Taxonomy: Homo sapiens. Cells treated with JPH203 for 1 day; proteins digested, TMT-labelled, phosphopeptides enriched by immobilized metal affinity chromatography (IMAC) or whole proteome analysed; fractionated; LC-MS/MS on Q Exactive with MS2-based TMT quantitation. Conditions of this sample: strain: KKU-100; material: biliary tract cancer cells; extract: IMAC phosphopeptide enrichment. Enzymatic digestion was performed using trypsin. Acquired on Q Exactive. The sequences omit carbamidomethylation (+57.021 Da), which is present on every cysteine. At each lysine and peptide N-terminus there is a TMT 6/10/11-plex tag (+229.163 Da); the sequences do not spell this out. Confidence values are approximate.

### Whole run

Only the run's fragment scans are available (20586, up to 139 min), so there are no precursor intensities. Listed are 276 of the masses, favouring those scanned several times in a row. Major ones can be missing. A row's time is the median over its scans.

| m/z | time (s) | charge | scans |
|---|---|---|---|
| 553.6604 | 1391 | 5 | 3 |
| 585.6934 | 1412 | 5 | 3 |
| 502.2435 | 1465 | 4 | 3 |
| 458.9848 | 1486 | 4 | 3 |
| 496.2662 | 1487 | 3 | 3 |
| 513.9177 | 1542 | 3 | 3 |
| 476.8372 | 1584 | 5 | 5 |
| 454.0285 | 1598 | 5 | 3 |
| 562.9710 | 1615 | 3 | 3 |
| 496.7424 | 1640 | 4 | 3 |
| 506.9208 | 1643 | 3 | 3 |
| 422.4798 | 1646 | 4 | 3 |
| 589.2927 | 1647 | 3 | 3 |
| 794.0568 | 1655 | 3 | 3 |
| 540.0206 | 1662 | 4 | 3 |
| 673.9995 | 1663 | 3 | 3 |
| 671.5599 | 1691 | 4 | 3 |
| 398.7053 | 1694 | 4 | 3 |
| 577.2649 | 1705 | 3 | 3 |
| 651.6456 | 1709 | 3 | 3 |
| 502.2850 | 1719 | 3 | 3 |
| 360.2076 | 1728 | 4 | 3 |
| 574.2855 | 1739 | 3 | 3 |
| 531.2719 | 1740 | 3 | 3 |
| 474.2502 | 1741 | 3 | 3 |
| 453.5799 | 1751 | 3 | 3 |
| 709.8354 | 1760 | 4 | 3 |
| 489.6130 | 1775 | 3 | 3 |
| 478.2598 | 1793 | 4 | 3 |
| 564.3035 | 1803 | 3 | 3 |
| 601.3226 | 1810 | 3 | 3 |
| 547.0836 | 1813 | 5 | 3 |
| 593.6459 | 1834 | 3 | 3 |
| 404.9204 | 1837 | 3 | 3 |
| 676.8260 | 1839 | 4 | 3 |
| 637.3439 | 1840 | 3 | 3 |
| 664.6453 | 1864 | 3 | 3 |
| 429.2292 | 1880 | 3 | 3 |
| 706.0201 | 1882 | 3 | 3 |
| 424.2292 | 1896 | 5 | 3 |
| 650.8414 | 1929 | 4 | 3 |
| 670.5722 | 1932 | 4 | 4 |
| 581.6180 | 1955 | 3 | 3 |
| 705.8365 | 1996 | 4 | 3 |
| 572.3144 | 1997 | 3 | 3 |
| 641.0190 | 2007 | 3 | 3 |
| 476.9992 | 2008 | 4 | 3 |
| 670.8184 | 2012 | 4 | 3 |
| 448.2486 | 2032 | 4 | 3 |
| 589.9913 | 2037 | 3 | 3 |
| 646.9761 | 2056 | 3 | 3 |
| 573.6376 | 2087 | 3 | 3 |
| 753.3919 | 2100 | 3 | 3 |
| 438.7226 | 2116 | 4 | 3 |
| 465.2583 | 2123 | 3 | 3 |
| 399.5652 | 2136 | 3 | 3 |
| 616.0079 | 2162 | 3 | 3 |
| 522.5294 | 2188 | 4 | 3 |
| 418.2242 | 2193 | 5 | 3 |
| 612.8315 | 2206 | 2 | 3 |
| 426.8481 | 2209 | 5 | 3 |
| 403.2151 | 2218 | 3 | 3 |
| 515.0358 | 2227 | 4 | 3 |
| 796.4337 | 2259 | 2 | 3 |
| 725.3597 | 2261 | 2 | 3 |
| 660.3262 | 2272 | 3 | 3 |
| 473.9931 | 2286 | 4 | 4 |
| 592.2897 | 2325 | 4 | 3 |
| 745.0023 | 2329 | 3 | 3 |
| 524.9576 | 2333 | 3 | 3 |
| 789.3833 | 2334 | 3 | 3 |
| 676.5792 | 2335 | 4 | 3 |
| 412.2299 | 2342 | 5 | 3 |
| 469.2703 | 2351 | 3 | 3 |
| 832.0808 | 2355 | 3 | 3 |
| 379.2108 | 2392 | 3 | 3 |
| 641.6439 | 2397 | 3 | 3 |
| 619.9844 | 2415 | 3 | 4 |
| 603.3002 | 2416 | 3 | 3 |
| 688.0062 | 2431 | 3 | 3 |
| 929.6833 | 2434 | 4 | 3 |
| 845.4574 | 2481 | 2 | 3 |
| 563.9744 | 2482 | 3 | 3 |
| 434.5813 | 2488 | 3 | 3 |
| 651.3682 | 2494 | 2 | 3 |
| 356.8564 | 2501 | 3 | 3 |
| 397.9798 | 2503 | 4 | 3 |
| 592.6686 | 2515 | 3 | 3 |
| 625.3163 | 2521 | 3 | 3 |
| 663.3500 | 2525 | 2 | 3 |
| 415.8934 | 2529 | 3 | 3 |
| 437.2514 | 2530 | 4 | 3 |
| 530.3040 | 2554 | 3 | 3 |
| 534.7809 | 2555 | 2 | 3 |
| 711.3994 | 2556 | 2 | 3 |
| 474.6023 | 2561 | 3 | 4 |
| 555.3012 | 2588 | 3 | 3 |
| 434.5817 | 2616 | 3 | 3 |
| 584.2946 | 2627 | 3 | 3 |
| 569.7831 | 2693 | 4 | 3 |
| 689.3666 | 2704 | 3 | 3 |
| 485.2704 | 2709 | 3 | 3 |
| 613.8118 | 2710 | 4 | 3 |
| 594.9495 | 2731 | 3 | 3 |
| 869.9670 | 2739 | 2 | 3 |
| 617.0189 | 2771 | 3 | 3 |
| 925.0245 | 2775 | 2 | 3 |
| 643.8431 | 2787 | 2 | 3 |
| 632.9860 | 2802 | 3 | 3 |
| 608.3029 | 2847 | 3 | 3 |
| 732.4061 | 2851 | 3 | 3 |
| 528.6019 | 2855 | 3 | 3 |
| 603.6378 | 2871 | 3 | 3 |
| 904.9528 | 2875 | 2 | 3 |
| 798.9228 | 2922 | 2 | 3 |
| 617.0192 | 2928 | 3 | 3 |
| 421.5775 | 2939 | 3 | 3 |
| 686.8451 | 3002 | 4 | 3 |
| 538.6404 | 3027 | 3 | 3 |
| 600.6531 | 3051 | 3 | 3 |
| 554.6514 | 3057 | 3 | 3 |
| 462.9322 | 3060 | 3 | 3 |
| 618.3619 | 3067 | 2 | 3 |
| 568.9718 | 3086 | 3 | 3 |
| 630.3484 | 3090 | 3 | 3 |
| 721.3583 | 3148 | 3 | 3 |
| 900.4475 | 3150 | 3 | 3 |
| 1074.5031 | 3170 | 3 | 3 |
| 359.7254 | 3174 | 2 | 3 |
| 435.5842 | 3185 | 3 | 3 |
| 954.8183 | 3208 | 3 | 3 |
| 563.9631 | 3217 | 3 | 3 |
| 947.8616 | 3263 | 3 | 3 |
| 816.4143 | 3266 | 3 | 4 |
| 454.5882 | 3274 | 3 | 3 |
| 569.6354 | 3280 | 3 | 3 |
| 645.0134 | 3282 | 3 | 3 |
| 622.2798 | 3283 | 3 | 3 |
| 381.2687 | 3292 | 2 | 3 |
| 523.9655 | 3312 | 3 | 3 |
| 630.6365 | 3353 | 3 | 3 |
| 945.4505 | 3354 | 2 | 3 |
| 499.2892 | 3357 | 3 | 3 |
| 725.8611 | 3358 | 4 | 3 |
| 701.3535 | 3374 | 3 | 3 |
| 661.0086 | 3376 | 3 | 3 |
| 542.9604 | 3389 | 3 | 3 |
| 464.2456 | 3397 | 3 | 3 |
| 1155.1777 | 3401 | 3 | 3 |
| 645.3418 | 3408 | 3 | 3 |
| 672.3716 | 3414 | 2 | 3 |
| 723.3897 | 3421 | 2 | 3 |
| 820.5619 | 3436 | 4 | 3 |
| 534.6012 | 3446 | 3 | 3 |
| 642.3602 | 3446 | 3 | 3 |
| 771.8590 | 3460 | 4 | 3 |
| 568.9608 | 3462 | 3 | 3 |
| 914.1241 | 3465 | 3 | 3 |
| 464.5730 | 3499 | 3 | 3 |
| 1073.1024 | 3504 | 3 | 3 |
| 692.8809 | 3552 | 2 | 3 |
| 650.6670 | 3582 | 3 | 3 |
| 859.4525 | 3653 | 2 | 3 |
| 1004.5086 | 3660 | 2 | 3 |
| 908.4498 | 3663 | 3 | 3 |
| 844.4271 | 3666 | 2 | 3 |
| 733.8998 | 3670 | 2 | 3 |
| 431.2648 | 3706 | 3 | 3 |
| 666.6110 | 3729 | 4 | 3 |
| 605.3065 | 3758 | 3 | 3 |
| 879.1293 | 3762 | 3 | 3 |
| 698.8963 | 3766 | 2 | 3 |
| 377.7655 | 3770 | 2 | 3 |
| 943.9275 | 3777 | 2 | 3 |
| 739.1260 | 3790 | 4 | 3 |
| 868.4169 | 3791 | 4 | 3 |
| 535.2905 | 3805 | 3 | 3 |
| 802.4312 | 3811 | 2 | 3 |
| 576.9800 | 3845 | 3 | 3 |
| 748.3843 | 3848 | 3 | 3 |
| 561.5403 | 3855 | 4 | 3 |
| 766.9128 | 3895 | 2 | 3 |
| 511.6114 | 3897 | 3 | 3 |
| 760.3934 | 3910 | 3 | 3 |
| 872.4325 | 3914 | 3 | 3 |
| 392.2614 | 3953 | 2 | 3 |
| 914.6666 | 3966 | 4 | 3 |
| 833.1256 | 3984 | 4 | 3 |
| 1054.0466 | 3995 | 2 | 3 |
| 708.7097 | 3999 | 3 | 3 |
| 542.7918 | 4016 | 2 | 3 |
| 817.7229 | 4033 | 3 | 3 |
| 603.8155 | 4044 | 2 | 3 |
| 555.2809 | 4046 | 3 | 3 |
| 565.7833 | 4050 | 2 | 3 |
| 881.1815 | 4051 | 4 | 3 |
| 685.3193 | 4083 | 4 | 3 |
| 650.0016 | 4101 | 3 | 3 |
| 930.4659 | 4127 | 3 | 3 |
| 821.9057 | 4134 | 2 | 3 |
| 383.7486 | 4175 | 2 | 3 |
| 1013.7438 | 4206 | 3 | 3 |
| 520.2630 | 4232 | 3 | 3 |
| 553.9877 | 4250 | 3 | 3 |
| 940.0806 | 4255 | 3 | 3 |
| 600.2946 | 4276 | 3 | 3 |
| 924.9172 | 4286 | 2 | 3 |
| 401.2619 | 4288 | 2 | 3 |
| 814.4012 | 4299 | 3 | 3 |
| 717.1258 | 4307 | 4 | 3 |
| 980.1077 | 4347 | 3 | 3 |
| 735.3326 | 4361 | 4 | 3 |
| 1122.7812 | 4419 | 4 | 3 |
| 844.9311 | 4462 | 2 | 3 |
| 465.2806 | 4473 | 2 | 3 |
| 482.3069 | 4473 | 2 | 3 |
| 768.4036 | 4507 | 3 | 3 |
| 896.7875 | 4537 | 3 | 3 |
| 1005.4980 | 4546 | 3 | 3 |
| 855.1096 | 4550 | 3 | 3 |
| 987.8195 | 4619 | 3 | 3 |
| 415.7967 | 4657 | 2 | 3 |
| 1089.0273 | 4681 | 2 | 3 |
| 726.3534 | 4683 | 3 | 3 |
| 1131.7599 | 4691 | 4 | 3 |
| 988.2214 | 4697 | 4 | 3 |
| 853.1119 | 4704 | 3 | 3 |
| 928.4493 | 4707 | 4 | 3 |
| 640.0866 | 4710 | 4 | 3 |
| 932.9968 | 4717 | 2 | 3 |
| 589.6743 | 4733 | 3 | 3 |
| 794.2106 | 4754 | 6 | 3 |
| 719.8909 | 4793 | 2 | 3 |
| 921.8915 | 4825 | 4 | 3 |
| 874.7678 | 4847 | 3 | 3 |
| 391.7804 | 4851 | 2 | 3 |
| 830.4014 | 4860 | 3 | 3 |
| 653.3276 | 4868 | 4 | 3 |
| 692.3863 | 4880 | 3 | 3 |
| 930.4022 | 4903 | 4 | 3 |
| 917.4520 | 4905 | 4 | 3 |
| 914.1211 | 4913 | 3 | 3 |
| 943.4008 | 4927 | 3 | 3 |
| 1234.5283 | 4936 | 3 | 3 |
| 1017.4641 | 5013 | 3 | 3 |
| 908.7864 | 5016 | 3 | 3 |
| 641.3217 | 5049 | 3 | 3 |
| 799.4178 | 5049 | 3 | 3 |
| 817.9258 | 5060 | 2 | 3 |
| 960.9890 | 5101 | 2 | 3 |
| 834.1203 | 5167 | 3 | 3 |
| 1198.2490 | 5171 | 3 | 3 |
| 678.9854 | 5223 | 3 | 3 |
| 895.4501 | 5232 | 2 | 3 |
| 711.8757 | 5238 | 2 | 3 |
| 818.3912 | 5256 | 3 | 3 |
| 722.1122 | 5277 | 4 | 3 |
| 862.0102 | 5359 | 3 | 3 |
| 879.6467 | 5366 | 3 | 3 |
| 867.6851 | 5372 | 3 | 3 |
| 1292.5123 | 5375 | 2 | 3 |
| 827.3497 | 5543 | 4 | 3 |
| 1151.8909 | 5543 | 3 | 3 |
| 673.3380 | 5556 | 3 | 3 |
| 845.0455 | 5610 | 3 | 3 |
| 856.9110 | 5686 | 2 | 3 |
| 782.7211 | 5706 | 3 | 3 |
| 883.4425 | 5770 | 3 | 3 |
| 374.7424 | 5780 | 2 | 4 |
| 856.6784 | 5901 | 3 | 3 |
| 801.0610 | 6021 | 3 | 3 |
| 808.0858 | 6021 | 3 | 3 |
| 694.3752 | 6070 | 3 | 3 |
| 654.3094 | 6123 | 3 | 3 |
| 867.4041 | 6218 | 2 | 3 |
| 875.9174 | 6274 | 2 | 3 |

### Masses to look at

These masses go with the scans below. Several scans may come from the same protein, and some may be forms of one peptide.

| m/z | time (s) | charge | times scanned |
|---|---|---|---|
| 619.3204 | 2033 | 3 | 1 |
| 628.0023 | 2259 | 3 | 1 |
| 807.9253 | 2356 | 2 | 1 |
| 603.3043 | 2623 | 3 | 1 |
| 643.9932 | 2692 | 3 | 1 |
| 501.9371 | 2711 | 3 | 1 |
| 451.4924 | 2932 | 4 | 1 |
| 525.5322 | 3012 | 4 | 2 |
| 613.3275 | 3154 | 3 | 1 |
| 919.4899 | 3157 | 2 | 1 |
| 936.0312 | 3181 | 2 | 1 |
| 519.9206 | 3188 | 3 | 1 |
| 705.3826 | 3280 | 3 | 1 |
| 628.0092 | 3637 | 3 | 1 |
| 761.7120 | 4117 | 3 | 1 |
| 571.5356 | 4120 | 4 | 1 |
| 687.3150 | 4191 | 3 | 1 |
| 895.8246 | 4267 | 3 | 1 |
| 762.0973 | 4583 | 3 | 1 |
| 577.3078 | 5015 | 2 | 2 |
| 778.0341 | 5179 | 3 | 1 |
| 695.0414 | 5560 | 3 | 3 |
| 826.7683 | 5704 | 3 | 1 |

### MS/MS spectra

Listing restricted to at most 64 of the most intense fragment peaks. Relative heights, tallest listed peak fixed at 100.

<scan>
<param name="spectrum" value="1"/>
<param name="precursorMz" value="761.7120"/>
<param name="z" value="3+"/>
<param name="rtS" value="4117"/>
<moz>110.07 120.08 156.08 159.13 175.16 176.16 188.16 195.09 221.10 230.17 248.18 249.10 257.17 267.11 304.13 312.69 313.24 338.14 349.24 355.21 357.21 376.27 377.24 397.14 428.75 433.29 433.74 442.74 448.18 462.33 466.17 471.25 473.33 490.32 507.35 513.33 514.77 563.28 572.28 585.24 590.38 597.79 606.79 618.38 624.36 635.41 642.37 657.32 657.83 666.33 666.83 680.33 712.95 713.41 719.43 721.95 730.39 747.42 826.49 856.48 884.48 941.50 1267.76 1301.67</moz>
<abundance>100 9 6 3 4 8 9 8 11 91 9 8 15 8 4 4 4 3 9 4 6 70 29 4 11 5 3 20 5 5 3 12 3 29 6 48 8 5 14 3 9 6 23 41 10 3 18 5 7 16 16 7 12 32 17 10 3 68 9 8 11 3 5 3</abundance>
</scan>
Annotation:
y1 +K	376.27
y2 +H	513.33
y2 2+	257.17
y3 +E	642.37
y4 +A	713.41
y4 2+	357.21
y5 +L	826.49
b1 +F	377.24
b2 +L	490.32
b3 +Q	618.38
b4 +E	747.42
b5 +H	884.48
b5 2+	442.74
b6 +G	941.50
b6 2+	471.25
b7 2+ +S	514.77
b8 2+ +D	572.28
y3-H2O	624.36
y3-H2O 2+	312.69
y10-H3PO4	1301.67
b4-NH3	730.39
b5-H2O 2+	433.74
b8-H2O 2+	563.28
b9-H3PO4 2+	606.79
b10-H3PO4 2+	680.33
a1	349.24
a2	462.33
a3	590.38
a4	719.43
a5	856.48
internal HG	195.09
internal EH-H2O	249.10
internal EH	267.11
internal AEH	338.14
internal HGSD	397.14
imm. H	110.07
imm. F	120.08
cleaved tag	230.17
Matches:
#1 FLQEHGSDS(+79.97)FLAEHK: highly likely
#2 FLQEHGS(+79.97)DSFLAEHK: less likely
Protein: Peptidyl-prolyl cis-trans isomerase FKBP3 (FKBP3, Q00688)

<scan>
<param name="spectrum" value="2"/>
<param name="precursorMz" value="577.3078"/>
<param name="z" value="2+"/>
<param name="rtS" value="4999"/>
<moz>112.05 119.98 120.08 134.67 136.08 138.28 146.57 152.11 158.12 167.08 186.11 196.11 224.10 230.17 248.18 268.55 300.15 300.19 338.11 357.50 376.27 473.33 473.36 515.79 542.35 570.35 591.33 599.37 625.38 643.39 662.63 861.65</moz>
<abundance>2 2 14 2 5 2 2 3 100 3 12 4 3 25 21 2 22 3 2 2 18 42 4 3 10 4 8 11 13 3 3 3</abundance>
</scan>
Annotation: no ion series assigned
Matches: no reliable match

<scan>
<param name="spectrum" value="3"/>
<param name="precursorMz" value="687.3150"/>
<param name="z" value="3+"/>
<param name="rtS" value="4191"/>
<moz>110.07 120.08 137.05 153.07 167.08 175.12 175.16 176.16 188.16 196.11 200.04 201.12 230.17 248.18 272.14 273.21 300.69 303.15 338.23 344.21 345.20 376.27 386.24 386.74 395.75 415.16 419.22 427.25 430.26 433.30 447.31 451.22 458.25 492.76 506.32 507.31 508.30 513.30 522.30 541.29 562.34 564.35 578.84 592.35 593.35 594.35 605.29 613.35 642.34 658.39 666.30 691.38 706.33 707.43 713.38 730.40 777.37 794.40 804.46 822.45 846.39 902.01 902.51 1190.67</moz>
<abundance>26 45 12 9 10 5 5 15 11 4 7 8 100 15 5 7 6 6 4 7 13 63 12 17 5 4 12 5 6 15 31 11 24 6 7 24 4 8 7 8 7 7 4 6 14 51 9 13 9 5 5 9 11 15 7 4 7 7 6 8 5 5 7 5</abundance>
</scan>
Annotation:
y1 +K	376.27
y2 +M	507.31
y3 +S	594.35
y4 +L	707.43
y5 +D	822.45
b1 +N	344.21
b2 +N	458.25
b3 +M(+15.99)	605.29
b4 +T	706.33
b5 +A	777.37
b3-CH4SO	541.29
b4-CH4SO	642.34
b5-CH4SO	713.38
b6-H3PO4	846.39
a2	430.26
imm. F	120.08
cleaved tag	230.17
Matches:
#1 NNM(+15.99)TAS(+79.97)M(+15.99)FDLSMK: almost certain
Protein: Rab11 family-interacting protein 1 (RAB11FIP1, Q6WKZ4) (or a close relative)

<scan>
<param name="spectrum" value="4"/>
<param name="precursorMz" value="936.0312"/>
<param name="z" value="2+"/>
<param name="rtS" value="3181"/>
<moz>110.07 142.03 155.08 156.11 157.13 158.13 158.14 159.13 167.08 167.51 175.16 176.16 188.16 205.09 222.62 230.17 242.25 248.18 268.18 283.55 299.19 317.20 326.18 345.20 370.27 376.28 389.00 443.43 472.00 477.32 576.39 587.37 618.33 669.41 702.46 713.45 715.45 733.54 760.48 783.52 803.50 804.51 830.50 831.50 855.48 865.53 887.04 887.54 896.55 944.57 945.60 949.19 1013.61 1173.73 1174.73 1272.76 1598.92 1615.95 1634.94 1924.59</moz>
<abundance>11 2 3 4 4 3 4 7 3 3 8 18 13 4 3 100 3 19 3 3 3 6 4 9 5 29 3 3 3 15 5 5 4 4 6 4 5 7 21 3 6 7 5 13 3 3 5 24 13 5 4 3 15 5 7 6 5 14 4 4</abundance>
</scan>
Annotation:
y1 +K	376.28
y2 +T	477.32
y3 +V	576.39
y5 +PS	760.48
b1 +D	345.20
b2 +K	702.46
b3 +E	831.50
b4 +I	944.57
b5-H3PO4	1013.61
a1	317.20
a3	803.50
p-H3PO4 2+	887.04
cleaved tag	230.17
Matches:
#1 DKEIS(+79.97)PSVTK: almost certain
Protein: RING1 and YY1-binding protein (RYBP, Q8N488)

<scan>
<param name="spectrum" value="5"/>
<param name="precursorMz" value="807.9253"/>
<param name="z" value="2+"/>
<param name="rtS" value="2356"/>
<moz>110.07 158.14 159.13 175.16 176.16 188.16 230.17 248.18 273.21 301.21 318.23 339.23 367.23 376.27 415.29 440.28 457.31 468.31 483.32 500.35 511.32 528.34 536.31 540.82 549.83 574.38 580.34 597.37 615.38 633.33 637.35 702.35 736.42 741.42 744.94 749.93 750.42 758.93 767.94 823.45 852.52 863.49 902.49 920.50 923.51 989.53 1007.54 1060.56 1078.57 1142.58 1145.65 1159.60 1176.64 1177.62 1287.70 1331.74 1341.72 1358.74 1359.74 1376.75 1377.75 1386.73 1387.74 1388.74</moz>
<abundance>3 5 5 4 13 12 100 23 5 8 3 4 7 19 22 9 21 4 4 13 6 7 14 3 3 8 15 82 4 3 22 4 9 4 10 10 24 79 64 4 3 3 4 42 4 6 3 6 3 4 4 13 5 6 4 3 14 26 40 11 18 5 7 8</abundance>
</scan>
Annotation:
y1 +K	376.27
y2 +C	536.31
y3 +T	637.35
y4 +V	736.42
y5 +S	823.45
y6 +P	920.50
b1 +A	301.21
b2 +R	457.31
b3 +A	528.34
y6-H2O	902.49
y7-H3PO4	989.53
y8-H3PO4	1060.56
b2-NH3	440.28
b3-NH3	511.32
b4-H3PO4	597.37
a1	273.21
a3	500.35
p-H3PO4 2+	758.93
cleaved tag	230.17
Matches:
#1 ARAS(+79.97)PSVTCK: almost certain
Protein: Zinc finger protein 609 (ZNF609, O15014)

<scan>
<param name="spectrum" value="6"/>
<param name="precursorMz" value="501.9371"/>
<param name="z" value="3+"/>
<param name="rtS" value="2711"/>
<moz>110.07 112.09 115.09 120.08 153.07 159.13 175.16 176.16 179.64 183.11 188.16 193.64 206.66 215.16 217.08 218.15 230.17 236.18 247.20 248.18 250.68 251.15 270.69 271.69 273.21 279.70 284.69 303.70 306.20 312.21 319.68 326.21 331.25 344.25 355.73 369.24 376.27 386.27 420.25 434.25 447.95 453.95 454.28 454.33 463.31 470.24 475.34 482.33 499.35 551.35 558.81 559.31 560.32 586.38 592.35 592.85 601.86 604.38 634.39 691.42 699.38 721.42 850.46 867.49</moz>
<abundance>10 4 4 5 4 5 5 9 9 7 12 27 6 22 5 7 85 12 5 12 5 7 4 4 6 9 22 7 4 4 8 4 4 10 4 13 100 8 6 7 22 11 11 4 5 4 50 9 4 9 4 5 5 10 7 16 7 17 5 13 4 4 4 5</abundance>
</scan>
Annotation:
y1 +K	376.27
y2 +V	475.34
y3 +E	604.38
y4 +S	691.42
b1 +R	386.27
b1 2+	193.64
b2 +L	499.35
y3-H2O	586.38
b2-NH3	482.33
b3-H3PO4 2+	284.69
imm. R-NH3	112.09
cleaved tag	230.17
Matches:
#1 RLS(+79.97)M(+15.99)SEVK: almost certain
Protein: Disks large homolog 5 (DLG5, Q8TDM6)

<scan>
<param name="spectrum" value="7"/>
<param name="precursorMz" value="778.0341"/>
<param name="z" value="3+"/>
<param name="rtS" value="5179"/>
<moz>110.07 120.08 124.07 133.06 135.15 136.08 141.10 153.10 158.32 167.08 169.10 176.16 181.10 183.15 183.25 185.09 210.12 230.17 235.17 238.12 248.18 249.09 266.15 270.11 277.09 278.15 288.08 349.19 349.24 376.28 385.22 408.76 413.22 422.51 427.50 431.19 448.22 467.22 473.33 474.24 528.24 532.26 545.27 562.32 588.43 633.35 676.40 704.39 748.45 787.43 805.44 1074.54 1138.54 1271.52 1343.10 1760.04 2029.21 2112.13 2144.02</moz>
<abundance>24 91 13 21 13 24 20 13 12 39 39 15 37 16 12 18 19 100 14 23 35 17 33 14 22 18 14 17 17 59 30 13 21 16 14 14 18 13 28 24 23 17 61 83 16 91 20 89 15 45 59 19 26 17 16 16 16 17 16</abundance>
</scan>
Annotation:
y1 +N	133.06
y4 +PAF	448.22
y5 +P	545.27
b3 +FGQ	562.32
b4 +A	633.35
b5 +A	704.39
b6 +T	805.44
b9 +M(+15.99)EG	1138.54
y4-NH3	431.19
y5-NH3	528.24
b6-H2O	787.43
b9-CH4SO	1074.54
a1	349.24
a5	676.40
internal PPA	266.15
internal PPAF	413.22
imm. F	120.08
cleaved tag	230.17
Matches:
#1 FGQAATM(+15.99)EGIGAIGGT(+79.97)PPAFN: highly likely
Protein: Non-POU domain-containing octamer-binding protein (NONO, Q15233)

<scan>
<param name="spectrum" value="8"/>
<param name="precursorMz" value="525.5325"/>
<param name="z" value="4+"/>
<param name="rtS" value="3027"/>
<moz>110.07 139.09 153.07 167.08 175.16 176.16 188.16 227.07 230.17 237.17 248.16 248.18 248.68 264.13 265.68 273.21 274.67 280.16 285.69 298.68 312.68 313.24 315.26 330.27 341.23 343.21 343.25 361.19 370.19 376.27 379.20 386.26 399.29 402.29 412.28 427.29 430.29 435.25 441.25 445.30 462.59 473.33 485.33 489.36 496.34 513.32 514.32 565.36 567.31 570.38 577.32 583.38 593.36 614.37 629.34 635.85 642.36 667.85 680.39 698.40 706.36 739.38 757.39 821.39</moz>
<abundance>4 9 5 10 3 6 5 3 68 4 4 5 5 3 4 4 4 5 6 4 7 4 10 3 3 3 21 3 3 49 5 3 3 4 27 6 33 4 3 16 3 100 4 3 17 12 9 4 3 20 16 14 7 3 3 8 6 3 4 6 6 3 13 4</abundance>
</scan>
Annotation:
y1 +K	376.27
y2 +P	473.33
y2 2+	237.17
y3 +P	570.38
y3 2+	285.69
b1 +L	343.25
b2 +S	430.29
b3 +M(+15.99)	577.32
b4 +E	706.36
b5 +D	821.39
b2-H2O	412.28
b3-CH4SO	513.32
b4-CH4SO	642.36
b5-CH4SO	757.39
b8-H3PO4 2+	667.85
a1	315.26
a2	402.29
internal SK-H2O	427.29
internal SK	445.30
cleaved tag	230.17
Matches:
#1 LSM(+15.99)EDSKS(+79.97)PPPK: more likely than not
#2 LSM(+15.99)EDS(+79.97)KSPPPK: less likely
Protein: Regulation of nuclear pre-mRNA domain-containing protein 1B (RPRD1B, Q9NQG5)

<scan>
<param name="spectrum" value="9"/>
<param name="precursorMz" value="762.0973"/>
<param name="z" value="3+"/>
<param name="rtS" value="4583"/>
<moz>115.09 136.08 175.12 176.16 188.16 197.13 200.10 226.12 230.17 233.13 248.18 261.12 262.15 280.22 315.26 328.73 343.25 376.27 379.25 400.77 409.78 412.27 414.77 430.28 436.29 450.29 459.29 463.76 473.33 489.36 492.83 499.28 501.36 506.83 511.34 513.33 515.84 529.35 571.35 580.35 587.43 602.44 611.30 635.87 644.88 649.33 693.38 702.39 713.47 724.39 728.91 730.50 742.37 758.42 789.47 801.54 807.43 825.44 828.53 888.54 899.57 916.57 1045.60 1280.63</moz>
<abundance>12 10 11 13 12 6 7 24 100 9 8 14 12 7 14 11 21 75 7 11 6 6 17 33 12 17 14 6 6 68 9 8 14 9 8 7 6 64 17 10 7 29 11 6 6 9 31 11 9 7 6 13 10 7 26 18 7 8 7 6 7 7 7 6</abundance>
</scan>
Annotation:
y1 +K	376.27
y2 +L	489.36
y3 +I	602.44
y4 +Q	730.50
y5 +A	801.54
y6 +D	916.57
y7 +E	1045.60
b1 +K	587.43
b4 2+ +S(+79.97)TA	463.76
b5 2+ +A	499.28
b9 2+	742.37
y4-NH3	713.47
b2-H3PO4 2+	328.73
b3-H3PO4 2+	379.25
b4-H3PO4	828.53
b4-H3PO4 2+	414.77
b5-H3PO4	899.57
b5-H3PO4 2+	450.29
b6-H3PO4 2+	506.83
b7-H3PO4 2+	571.35
b8-H3PO4 2+	635.87
b9-H3PO4 2+	693.38
b10-H3PO4 2+	728.91
cleaved tag	230.17
Matches:
#1 KS(+79.97)TAALEEDAQILK: highly likely
#2 KST(+79.97)AALEEDAQILK: less likely
Protein: Isoform 1 of Rho guanine nucleotide exchange factor 7 (ARHGEF7, Q14155-1) (or a close relative)

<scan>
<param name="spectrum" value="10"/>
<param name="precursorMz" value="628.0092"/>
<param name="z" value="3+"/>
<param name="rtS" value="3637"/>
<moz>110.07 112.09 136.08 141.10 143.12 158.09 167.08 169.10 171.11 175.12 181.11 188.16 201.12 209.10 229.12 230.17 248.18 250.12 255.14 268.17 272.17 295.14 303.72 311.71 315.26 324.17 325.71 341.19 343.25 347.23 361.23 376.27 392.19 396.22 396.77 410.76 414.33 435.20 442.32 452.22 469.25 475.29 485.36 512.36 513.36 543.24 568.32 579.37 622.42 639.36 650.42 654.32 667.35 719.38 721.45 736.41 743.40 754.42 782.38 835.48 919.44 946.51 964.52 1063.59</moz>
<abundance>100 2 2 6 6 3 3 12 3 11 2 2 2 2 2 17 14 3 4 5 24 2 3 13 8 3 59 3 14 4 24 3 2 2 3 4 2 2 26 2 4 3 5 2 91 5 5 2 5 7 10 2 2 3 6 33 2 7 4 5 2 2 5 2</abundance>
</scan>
Annotation:
y1 +R	175.12
y2 +P	272.17
b1 +I	343.25
b2 +V	442.32
b3 +A	513.36
b4 +H	650.42
b4 2+	325.71
b5 +A	721.45
b5 2+	361.23
b6 2+ +V	410.76
b7 2+ +E	475.29
y1-NH3	158.09
y2-NH3	255.14
y3-H3PO4	341.19
y4-H3PO4	469.25
y5-H3PO4	568.32
y6-H3PO4	639.36
y7-H3PO4	736.41
y8-H3PO4	835.48
y9-H3PO4	964.52
y10-H3PO4	1063.59
a1	315.26
a2	414.33
a3	485.36
a4	622.42
internal PA-CO	141.10
internal VA-CO	143.12
internal PA	169.10
internal VA	171.11
internal AH-CO	181.11
internal VE-CO	201.12
internal AH	209.10
internal VE	229.12
internal VPA	268.17
internal PAVQ	396.22
imm. H	110.07
imm. R-NH3	112.09
cleaved tag	230.17
Matches:
#1 IVAHAVEVPAVQS(+79.97)PR: almost certain
Protein: Sororin (CDCA5, Q96FF9)

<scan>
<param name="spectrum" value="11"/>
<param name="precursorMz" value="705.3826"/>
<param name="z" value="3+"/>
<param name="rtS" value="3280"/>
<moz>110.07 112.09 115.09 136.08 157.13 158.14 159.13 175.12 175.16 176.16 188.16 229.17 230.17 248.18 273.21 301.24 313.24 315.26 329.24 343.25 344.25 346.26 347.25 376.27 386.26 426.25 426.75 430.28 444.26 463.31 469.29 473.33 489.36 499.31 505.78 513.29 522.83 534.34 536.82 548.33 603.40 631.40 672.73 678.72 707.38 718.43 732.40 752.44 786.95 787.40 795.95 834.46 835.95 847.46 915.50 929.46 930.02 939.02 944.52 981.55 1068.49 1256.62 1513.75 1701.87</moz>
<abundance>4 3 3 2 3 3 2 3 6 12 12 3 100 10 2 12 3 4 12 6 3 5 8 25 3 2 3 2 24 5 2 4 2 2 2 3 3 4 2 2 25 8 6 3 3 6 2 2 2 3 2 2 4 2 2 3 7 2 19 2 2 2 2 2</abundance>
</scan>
Annotation:
y1 +K	376.27
y2 +L	489.36
y4 +GG	603.40
y5 +D	718.43
y6 +E	847.46
y7 +P	944.52
y10 2+ +TTK	752.44
b1 +V	329.24
b2 +N(+0.98)	444.26
y11-H3PO4 2+	786.95
b3-H3PO4	513.29
b6-H3PO4 2+	536.82
b9-H3PO4 2+	707.38
a1	301.24
p-H3PO4 3+	672.73
cleaved tag	230.17
Matches:
#1 VN(+0.98)S(+79.97)TTKPEDGGLK: highly likely
Protein: DDB1- and CUL4-associated factor 1 (DCAF1, Q9Y4B6)

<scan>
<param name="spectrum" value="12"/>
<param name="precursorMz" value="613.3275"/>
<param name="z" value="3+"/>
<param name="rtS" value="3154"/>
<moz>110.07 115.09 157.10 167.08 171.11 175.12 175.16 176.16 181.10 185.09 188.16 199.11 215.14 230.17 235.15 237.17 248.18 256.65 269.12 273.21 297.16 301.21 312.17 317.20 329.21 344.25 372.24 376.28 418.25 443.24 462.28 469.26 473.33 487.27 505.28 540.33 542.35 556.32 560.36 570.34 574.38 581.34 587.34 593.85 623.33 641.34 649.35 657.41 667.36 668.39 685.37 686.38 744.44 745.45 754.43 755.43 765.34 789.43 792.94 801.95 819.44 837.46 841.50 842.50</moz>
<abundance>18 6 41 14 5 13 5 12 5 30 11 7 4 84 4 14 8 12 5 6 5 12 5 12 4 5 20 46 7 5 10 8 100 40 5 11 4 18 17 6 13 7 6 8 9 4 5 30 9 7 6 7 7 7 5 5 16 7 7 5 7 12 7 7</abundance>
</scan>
Annotation:
y1 +K	376.28
y2 +P	473.33
y2 2+	237.17
y3 +S	560.36
y4 +P	657.41
y4 2+	329.21
y5 +S	744.44
y6 +P	841.50
b1 +S	317.20
b2 +T	418.25
y3-H2O	542.35
b3-H3PO4	487.27
b5-H3PO4	685.37
b5-H2O	765.34
cleaved tag	230.17
y6 M+1	842.50
Matches:
#1 STS(+79.97)PTLTPSPSPK: more likely than not
#2 STSPTLT(+79.97)PSPSPK: less likely
#3 STSPT(+79.97)LTPSPSPK: less likely
Protein: Ankyrin repeat and SAM domain-containing protein 6 (ANKS6, Q68DC2)

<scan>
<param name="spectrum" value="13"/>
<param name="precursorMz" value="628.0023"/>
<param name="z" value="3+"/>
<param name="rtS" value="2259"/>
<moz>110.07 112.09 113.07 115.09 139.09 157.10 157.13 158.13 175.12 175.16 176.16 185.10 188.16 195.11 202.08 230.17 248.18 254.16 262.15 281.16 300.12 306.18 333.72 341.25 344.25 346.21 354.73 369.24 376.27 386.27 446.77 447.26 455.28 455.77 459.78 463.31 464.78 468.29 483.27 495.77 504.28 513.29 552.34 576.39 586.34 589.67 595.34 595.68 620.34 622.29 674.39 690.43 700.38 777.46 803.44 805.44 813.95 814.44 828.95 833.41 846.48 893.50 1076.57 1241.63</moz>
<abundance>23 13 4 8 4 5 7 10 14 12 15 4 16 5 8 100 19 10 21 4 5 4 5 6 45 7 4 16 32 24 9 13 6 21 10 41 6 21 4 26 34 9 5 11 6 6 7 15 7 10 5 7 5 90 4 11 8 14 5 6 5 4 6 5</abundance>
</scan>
Annotation:
y1 +K	376.27
y2 +S	463.31
y3 +I	576.39
y4 +N	690.43
y5 +S	777.46
b1 +R	386.27
b3-H2O	552.34
b4-H2O 2+	354.73
b6-H3PO4 2+	446.77
b7-H3PO4 2+	504.28
p-H3PO4 3+	595.34
imm. R-NH3	112.09
cleaved tag	230.17
Matches:
#1 RPSRPS(+79.97)N(+0.98)SNISK: more likely than not
#2 RPS(+79.97)RPSNSNISK via the M+1 peak: less likely
Protein: Putative ATP-dependent RNA helicase DHX57 (DHX57, Q6P158)

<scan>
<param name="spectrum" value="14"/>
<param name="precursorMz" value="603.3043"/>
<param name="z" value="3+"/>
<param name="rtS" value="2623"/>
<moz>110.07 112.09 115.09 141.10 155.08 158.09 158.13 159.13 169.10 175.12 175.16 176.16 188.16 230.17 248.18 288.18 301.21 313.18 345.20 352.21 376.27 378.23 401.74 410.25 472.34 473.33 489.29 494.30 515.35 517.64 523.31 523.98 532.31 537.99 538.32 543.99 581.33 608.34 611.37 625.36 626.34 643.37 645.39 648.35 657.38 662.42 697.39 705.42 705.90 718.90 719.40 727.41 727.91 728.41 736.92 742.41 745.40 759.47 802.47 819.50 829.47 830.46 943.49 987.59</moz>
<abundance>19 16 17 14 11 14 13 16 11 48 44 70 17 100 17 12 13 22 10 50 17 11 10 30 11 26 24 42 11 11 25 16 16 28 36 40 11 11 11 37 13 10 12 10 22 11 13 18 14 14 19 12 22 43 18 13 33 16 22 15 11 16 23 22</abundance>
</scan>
Annotation: no ion series assigned
Matches: no peptide assigned

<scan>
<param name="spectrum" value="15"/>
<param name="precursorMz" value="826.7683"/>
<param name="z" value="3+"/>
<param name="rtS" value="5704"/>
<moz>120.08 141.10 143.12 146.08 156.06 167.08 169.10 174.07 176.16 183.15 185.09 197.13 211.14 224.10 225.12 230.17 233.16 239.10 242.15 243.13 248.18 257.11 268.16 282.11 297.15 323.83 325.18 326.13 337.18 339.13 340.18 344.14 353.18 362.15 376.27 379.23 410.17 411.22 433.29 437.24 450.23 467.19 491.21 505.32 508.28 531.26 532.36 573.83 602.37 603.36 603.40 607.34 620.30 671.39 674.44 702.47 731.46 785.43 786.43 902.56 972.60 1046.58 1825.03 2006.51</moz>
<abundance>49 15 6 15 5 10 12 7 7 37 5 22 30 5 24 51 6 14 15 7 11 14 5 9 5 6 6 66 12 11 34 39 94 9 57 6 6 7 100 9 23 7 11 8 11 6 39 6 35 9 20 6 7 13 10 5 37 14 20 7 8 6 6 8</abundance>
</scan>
Annotation: no ion series assigned
Matches: unassigned

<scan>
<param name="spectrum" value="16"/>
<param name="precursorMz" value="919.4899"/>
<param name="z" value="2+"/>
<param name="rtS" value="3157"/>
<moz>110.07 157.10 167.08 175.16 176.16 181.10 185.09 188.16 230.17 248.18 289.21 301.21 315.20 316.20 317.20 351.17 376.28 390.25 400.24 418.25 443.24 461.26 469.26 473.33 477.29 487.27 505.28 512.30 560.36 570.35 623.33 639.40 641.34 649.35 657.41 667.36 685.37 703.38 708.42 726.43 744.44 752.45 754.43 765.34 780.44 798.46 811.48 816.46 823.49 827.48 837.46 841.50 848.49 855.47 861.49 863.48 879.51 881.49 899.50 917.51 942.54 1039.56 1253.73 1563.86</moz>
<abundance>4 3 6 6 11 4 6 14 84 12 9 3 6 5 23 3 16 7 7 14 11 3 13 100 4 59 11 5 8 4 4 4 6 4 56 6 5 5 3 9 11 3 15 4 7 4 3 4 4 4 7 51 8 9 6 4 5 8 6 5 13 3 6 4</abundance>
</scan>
Annotation:
y1 +K	376.28
y2 +P	473.33
y3 +S	560.36
y4 +P	657.41
y5 +S	744.44
y6 +P	841.50
y7 +T	942.54
y10 +PTL	1253.73
b1 +S	317.20
b2 +T	418.25
y4-H2O	639.40
y5-H2O	726.43
y6-H2O	823.49
b2-H2O	400.24
b3-H3PO4	487.27
b5-H3PO4	685.37
b5-H2O	765.34
b6-H3PO4	798.46
b7-H3PO4	899.50
a1	289.21
a2	390.25
internal PS-CO	157.10
internal PS-H2O	167.08
internal PS	185.09
cleaved tag	230.17
Matches:
#1 STS(+79.97)PTLTPSPSPK: about even
#2 STSPTLT(+79.97)PSPSPK: less likely
#3 STSPT(+79.97)LTPSPSPK: less likely
Protein: Ankyrin repeat and SAM domain-containing protein 6 (ANKS6, Q68DC2)

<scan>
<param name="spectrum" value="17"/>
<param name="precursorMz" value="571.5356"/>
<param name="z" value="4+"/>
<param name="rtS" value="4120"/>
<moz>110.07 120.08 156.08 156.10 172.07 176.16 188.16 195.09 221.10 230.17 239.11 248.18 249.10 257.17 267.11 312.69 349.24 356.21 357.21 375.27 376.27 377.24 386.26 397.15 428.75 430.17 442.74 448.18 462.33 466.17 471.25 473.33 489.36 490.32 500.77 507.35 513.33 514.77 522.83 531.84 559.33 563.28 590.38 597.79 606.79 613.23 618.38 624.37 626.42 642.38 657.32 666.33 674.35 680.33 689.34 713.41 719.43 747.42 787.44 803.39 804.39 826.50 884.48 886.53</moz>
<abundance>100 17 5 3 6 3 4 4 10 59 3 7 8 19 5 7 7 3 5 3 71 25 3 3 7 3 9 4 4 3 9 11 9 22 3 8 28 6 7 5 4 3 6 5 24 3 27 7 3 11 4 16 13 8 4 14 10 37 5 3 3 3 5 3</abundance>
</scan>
Same neutral mass as scan 1, at another charge and at about the same time. Recurring here: that scan's b7 2+, y1, y2, y2 2+, y3, y4, y4 2+ and y5.
Annotation:
y1 +K	376.27
y2 +H	513.33
y2 2+	257.17
y3 +E	642.38
y4 +A	713.41
y4 2+	357.21
y5 +L	826.50
b1 +F	377.24
b2 +L	490.32
b3 +Q	618.38
b4 +E	747.42
b5 +H	884.48
b5 2+	442.74
b6 2+ +G	471.25
b7 2+ +S	514.77
y3-H2O	624.37
y3-H2O 2+	312.69
b8-H2O 2+	563.28
b9-H3PO4 2+	606.79
b10-H3PO4 2+	680.33
a1	349.24
a2	462.33
a3	590.38
a4	719.43
internal HG	195.09
internal EH-CO	239.11
internal EH-H2O	249.10
internal EH	267.11
internal HGSD	397.15
imm. H	110.07
imm. F	120.08
cleaved tag	230.17
Matches:
#1 FLQEHGSDS(+79.97)FLAEHK: more likely than not
#2 FLQEHGS(+79.97)DSFLAEHK: less likely
Protein: Peptidyl-prolyl cis-trans isomerase FKBP3 (FKBP3, Q00688)

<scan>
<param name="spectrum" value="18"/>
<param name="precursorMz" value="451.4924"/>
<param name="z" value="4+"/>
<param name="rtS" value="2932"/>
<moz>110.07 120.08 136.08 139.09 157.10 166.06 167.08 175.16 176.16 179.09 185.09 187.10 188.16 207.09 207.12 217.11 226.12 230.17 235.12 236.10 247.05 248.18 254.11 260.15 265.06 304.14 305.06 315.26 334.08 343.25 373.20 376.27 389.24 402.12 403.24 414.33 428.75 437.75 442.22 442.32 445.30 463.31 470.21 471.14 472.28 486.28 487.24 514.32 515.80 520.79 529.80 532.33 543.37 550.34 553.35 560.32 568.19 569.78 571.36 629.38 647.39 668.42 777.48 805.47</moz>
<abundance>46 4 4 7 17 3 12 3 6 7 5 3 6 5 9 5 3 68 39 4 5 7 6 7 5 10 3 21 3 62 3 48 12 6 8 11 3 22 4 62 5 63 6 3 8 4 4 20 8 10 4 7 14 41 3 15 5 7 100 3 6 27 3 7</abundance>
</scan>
Annotation:
y1 +K	376.27
y2 +S	463.31
y3 +S	550.34
y4 +P	647.39
b1 +L	343.25
b2 +V	442.32
b3 +E	571.36
b4 +P	668.42
b5 +H	805.47
b5 2+	403.24
y2-H2O	445.30
y3-H2O	532.33
y4-H2O	629.38
b3-H2O	553.35
b6-H3PO4 2+	437.75
b7-H3PO4 2+	486.28
b8-H3PO4 2+	529.80
b8-H2O 2+	569.78
a1	315.26
a2	414.33
a3	543.37
a5	777.48
internal PS-CO	157.10
internal PS-H2O	167.08
internal PS	185.09
internal PH-CO	207.12
internal PH	235.12
internal S(+79.97)P-H2O	247.05
internal S(+79.97)P	265.06
internal HS(+79.97)	305.06
internal PHS(+79.97)	402.12
imm. H	110.07
cleaved tag	230.17
Matches:
#1 LVEPHS(+79.97)PSPSSK: almost certain
Protein: Zinc finger protein 609 (ZNF609, O15014)

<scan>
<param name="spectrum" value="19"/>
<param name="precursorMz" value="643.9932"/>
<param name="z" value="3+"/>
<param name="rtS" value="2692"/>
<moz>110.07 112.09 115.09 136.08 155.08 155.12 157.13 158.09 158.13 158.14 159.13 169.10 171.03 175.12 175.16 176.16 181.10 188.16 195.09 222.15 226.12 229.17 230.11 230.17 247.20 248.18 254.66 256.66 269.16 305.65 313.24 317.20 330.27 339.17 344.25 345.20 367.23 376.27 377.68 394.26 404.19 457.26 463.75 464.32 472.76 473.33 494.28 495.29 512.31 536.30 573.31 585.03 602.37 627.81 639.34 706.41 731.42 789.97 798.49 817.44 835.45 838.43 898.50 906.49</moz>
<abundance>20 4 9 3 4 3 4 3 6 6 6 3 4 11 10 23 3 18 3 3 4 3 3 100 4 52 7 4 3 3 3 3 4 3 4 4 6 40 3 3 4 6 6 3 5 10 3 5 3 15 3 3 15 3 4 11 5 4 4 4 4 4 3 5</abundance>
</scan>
Annotation:
y1 +K	376.27
y2 +C	536.30
y4 +GL	706.41
y5 +E	835.45
y6 +A	906.49
b2 2+ +GR	222.15
b3 2+ +S(+79.97)	305.65
b5 2+ +GS	377.68
y4-NH3 2+	345.20
y5-H2O	817.44
b3-H3PO4	512.31
b3-H3PO4 2+	256.66
b6-H2O 2+	404.19
b8-H3PO4 2+	463.75
internal SAA	230.11
imm. R-NH3	112.09
cleaved tag	230.17
Matches:
#1 GRS(+79.97)GSAAQAEGLCK: highly likely
#2 GRSGS(+79.97)AAQAEGLCK: less likely
Protein: Dol-P-Man:Man(5)GlcNAc(2)-PP-Dol alpha-1,3-mannosyltransferase (ALG3, Q92685)

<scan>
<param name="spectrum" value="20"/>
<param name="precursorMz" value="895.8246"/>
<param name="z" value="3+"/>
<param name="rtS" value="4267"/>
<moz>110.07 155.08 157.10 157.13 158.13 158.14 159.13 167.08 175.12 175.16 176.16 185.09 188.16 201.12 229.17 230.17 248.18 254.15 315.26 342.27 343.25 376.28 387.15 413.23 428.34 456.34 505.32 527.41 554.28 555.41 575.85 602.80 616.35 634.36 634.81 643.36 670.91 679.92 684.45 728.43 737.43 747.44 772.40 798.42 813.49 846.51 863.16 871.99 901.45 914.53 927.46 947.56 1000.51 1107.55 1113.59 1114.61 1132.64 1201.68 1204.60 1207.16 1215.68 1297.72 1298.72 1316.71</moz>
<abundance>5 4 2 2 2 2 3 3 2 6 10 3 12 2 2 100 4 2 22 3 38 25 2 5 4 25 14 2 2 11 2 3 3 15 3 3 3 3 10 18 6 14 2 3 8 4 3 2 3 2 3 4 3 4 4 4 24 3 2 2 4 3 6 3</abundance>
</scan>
Annotation:
y1 +K	376.28
y2 +E	505.32
y3 +E	634.36
y4 +I	747.44
y5 +V	846.51
y6 +T	947.56
y8 +GQ	1132.64
b1 +I	343.25
b2 +I	456.34
b3 +V	555.41
b4 +E	684.45
b5 +E	813.49
b6 +T	914.53
y3-H2O	616.35
b8-H3PO4 2+	670.91
b9-H3PO4 2+	728.43
a1	315.26
a2	428.34
a3	527.41
p-H3PO4 3+	863.16
internal TV	201.12
cleaved tag	230.17
Matches:
#1 IIVEETKS(+79.97)N(+0.98)GQTVIEEK: highly likely
Protein: Isoform 1 of Rho guanine nucleotide exchange factor 7 (ARHGEF7, Q14155-1) (or a close relative)

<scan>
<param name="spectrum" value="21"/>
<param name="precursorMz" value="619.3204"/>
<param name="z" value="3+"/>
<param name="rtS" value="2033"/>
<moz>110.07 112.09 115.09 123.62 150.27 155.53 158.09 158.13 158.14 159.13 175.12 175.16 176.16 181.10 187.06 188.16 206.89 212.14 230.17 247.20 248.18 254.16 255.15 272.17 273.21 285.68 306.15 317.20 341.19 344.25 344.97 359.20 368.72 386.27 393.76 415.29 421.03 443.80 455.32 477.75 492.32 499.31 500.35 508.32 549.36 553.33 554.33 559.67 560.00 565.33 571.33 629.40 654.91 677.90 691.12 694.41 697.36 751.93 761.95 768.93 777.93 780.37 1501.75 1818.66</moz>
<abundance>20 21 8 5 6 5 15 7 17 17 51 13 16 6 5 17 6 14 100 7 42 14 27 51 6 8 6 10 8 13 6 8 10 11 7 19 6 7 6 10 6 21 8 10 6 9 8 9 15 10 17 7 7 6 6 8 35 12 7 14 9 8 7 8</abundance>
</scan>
Annotation: no ion series assigned
Matches: not identified

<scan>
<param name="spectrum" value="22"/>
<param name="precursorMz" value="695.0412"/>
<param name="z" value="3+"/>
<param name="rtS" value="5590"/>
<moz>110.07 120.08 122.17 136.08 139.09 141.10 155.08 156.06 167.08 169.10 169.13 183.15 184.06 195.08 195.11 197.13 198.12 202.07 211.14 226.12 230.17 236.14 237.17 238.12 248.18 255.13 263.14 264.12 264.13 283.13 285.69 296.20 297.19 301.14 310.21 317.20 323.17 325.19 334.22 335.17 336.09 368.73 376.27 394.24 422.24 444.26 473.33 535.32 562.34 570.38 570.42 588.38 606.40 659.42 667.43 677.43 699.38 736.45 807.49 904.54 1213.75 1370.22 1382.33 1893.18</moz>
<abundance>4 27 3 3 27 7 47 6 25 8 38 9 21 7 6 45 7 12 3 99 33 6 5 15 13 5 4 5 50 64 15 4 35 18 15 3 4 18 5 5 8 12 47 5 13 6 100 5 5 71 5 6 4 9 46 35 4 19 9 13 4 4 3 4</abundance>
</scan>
Annotation:
y1 +K	376.27
y2 +P	473.33
y2 2+	237.17
y3 +P	570.38
y3 2+	285.69
y4 +P	667.43
y4 2+	334.22
y5-H3PO4	736.45
y5-H3PO4 2+	368.73
cleaved tag	230.17
Matches:
#1 LSMEDSKS(+79.97)PPPK: highly likely
Protein: Regulation of nuclear pre-mRNA domain-containing protein 1B (RPRD1B, Q9NQG5)

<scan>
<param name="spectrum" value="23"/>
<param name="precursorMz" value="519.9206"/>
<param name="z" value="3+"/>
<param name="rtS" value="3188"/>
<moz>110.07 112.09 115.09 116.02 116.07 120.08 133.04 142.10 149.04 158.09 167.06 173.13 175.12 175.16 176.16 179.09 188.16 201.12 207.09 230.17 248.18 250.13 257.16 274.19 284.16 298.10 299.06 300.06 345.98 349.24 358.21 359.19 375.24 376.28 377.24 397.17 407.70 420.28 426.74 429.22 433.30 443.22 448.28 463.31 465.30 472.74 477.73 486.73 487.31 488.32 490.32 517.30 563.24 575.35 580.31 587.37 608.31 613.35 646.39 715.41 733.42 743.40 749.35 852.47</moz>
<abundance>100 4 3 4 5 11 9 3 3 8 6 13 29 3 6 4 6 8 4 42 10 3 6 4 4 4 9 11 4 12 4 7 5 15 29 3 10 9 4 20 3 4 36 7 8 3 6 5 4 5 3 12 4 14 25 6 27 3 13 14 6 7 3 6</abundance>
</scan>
Annotation:
y1 +R	175.12
y2 +V	274.19
y3 +T	375.24
y4 +L	488.32
y5 +S	575.35
y6 +A	646.39
b1 +F	377.24
b2 +A	448.28
b3 +C	608.31
y1-NH3	158.09
y2-NH3	257.16
y3-NH3	358.21
y7-H3PO4	715.41
y8-H3PO4	852.47
y8-H3PO4 2+	426.74
b5-H3PO4 2+	407.70
b6-H3PO4 2+	443.22
b7-H3PO4 2+	486.73
a1	349.24
a2	420.28
a3	580.31
internal SL-CO	173.13
internal SL	201.12
internal CH	298.10
imm. H	110.07
imm. R-NH3	112.09
imm. F	120.08
imm. C(cam)	133.04
cleaved tag	230.17
Matches:
#1 FACHS(+79.97)ASLTVR: almost certain
Protein: Non-POU domain-containing octamer-binding protein (NONO, Q15233)

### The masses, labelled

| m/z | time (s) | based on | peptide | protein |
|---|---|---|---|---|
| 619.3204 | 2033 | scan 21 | unassigned | - |
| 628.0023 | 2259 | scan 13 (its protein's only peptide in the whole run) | RPSRPS(+79.97)N(+0.98)SNISK (modification uncertain) | DHX57 (rests on one peptide) |
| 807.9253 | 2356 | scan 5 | ARAS(+79.97)PSVTCK | ZNF609 |
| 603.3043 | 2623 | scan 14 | unassigned | - |
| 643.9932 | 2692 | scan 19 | GRS(+79.97)GSAAQAEGLCK (site uncertain) | ALG3 |
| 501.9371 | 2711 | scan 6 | RLS(+79.97)M(+15.99)SEVK | DLG5 |
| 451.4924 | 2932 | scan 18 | LVEPHS(+79.97)PSPSSK | ZNF609 |
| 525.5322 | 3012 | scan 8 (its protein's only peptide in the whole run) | LSM(+15.99)EDSKS(+79.97)PPPK (site uncertain) | RPRD1B (rests on one peptide) |
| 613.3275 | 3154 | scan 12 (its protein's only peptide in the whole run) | STS(+79.97)PTLTPSPSPK (site uncertain) | ANKS6 (rests on one peptide) |
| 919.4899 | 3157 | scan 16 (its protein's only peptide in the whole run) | STS(+79.97)PTLTPSPSPK (site uncertain) | ANKS6 (rests on one peptide) |
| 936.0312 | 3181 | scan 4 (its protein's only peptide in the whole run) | DKEIS(+79.97)PSVTK | RYBP (rests on one peptide) |
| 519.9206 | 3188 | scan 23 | FACHS(+79.97)ASLTVR | NONO |
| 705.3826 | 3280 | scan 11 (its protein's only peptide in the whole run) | VN(+0.98)S(+79.97)TTKPEDGGLK | DCAF1 (rests on one peptide) |
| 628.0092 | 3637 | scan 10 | IVAHAVEVPAVQS(+79.97)PR | CDCA5 |
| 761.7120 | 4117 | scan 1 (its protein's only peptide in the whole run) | FLQEHGSDS(+79.97)FLAEHK (site uncertain) | FKBP3 (rests on one peptide) |
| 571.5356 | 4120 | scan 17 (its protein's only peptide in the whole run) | FLQEHGSDS(+79.97)FLAEHK (site uncertain) | FKBP3 (rests on one peptide) |
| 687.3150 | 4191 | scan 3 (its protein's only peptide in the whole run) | NNM(+15.99)TAS(+79.97)M(+15.99)FDLSMK | RAB11FIP1 (or a close relative) (rests on one peptide) |
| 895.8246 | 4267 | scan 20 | IIVEETKS(+79.97)N(+0.98)GQTVIEEK | ARHGEF7 (or a close relative) |
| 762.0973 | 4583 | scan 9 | KS(+79.97)TAALEEDAQILK (site uncertain) | ARHGEF7 (or a close relative) |
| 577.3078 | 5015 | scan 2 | unassigned | - |
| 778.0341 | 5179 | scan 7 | FGQAATM(+15.99)EGIGAIGGT(+79.97)PPAFN | NONO |
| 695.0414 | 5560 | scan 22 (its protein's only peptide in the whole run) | LSMEDSKS(+79.97)PPPK | RPRD1B (rests on one peptide) |
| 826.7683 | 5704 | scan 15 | unassigned | - |

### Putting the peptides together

- Scans 5 and 18: 2 peptides of Zinc finger protein 609 (ZNF609, O15014). These scans cover residues 571-582 and 1282-1291 of its 1411 residues.
- Scans 7 and 23: 2 peptides of Non-POU domain-containing octamer-binding protein (NONO, Q15233). These scans cover residues 143-153 and 435-455 of its 471 residues.
- Scans 9 and 20: 2 peptides of Isoform 1 of Rho guanine nucleotide exchange factor 7 (ARHGEF7, Q14155-1). These scans cover residues 524-537 and 572-588 of its 646 residues. Each could also come from a close relative.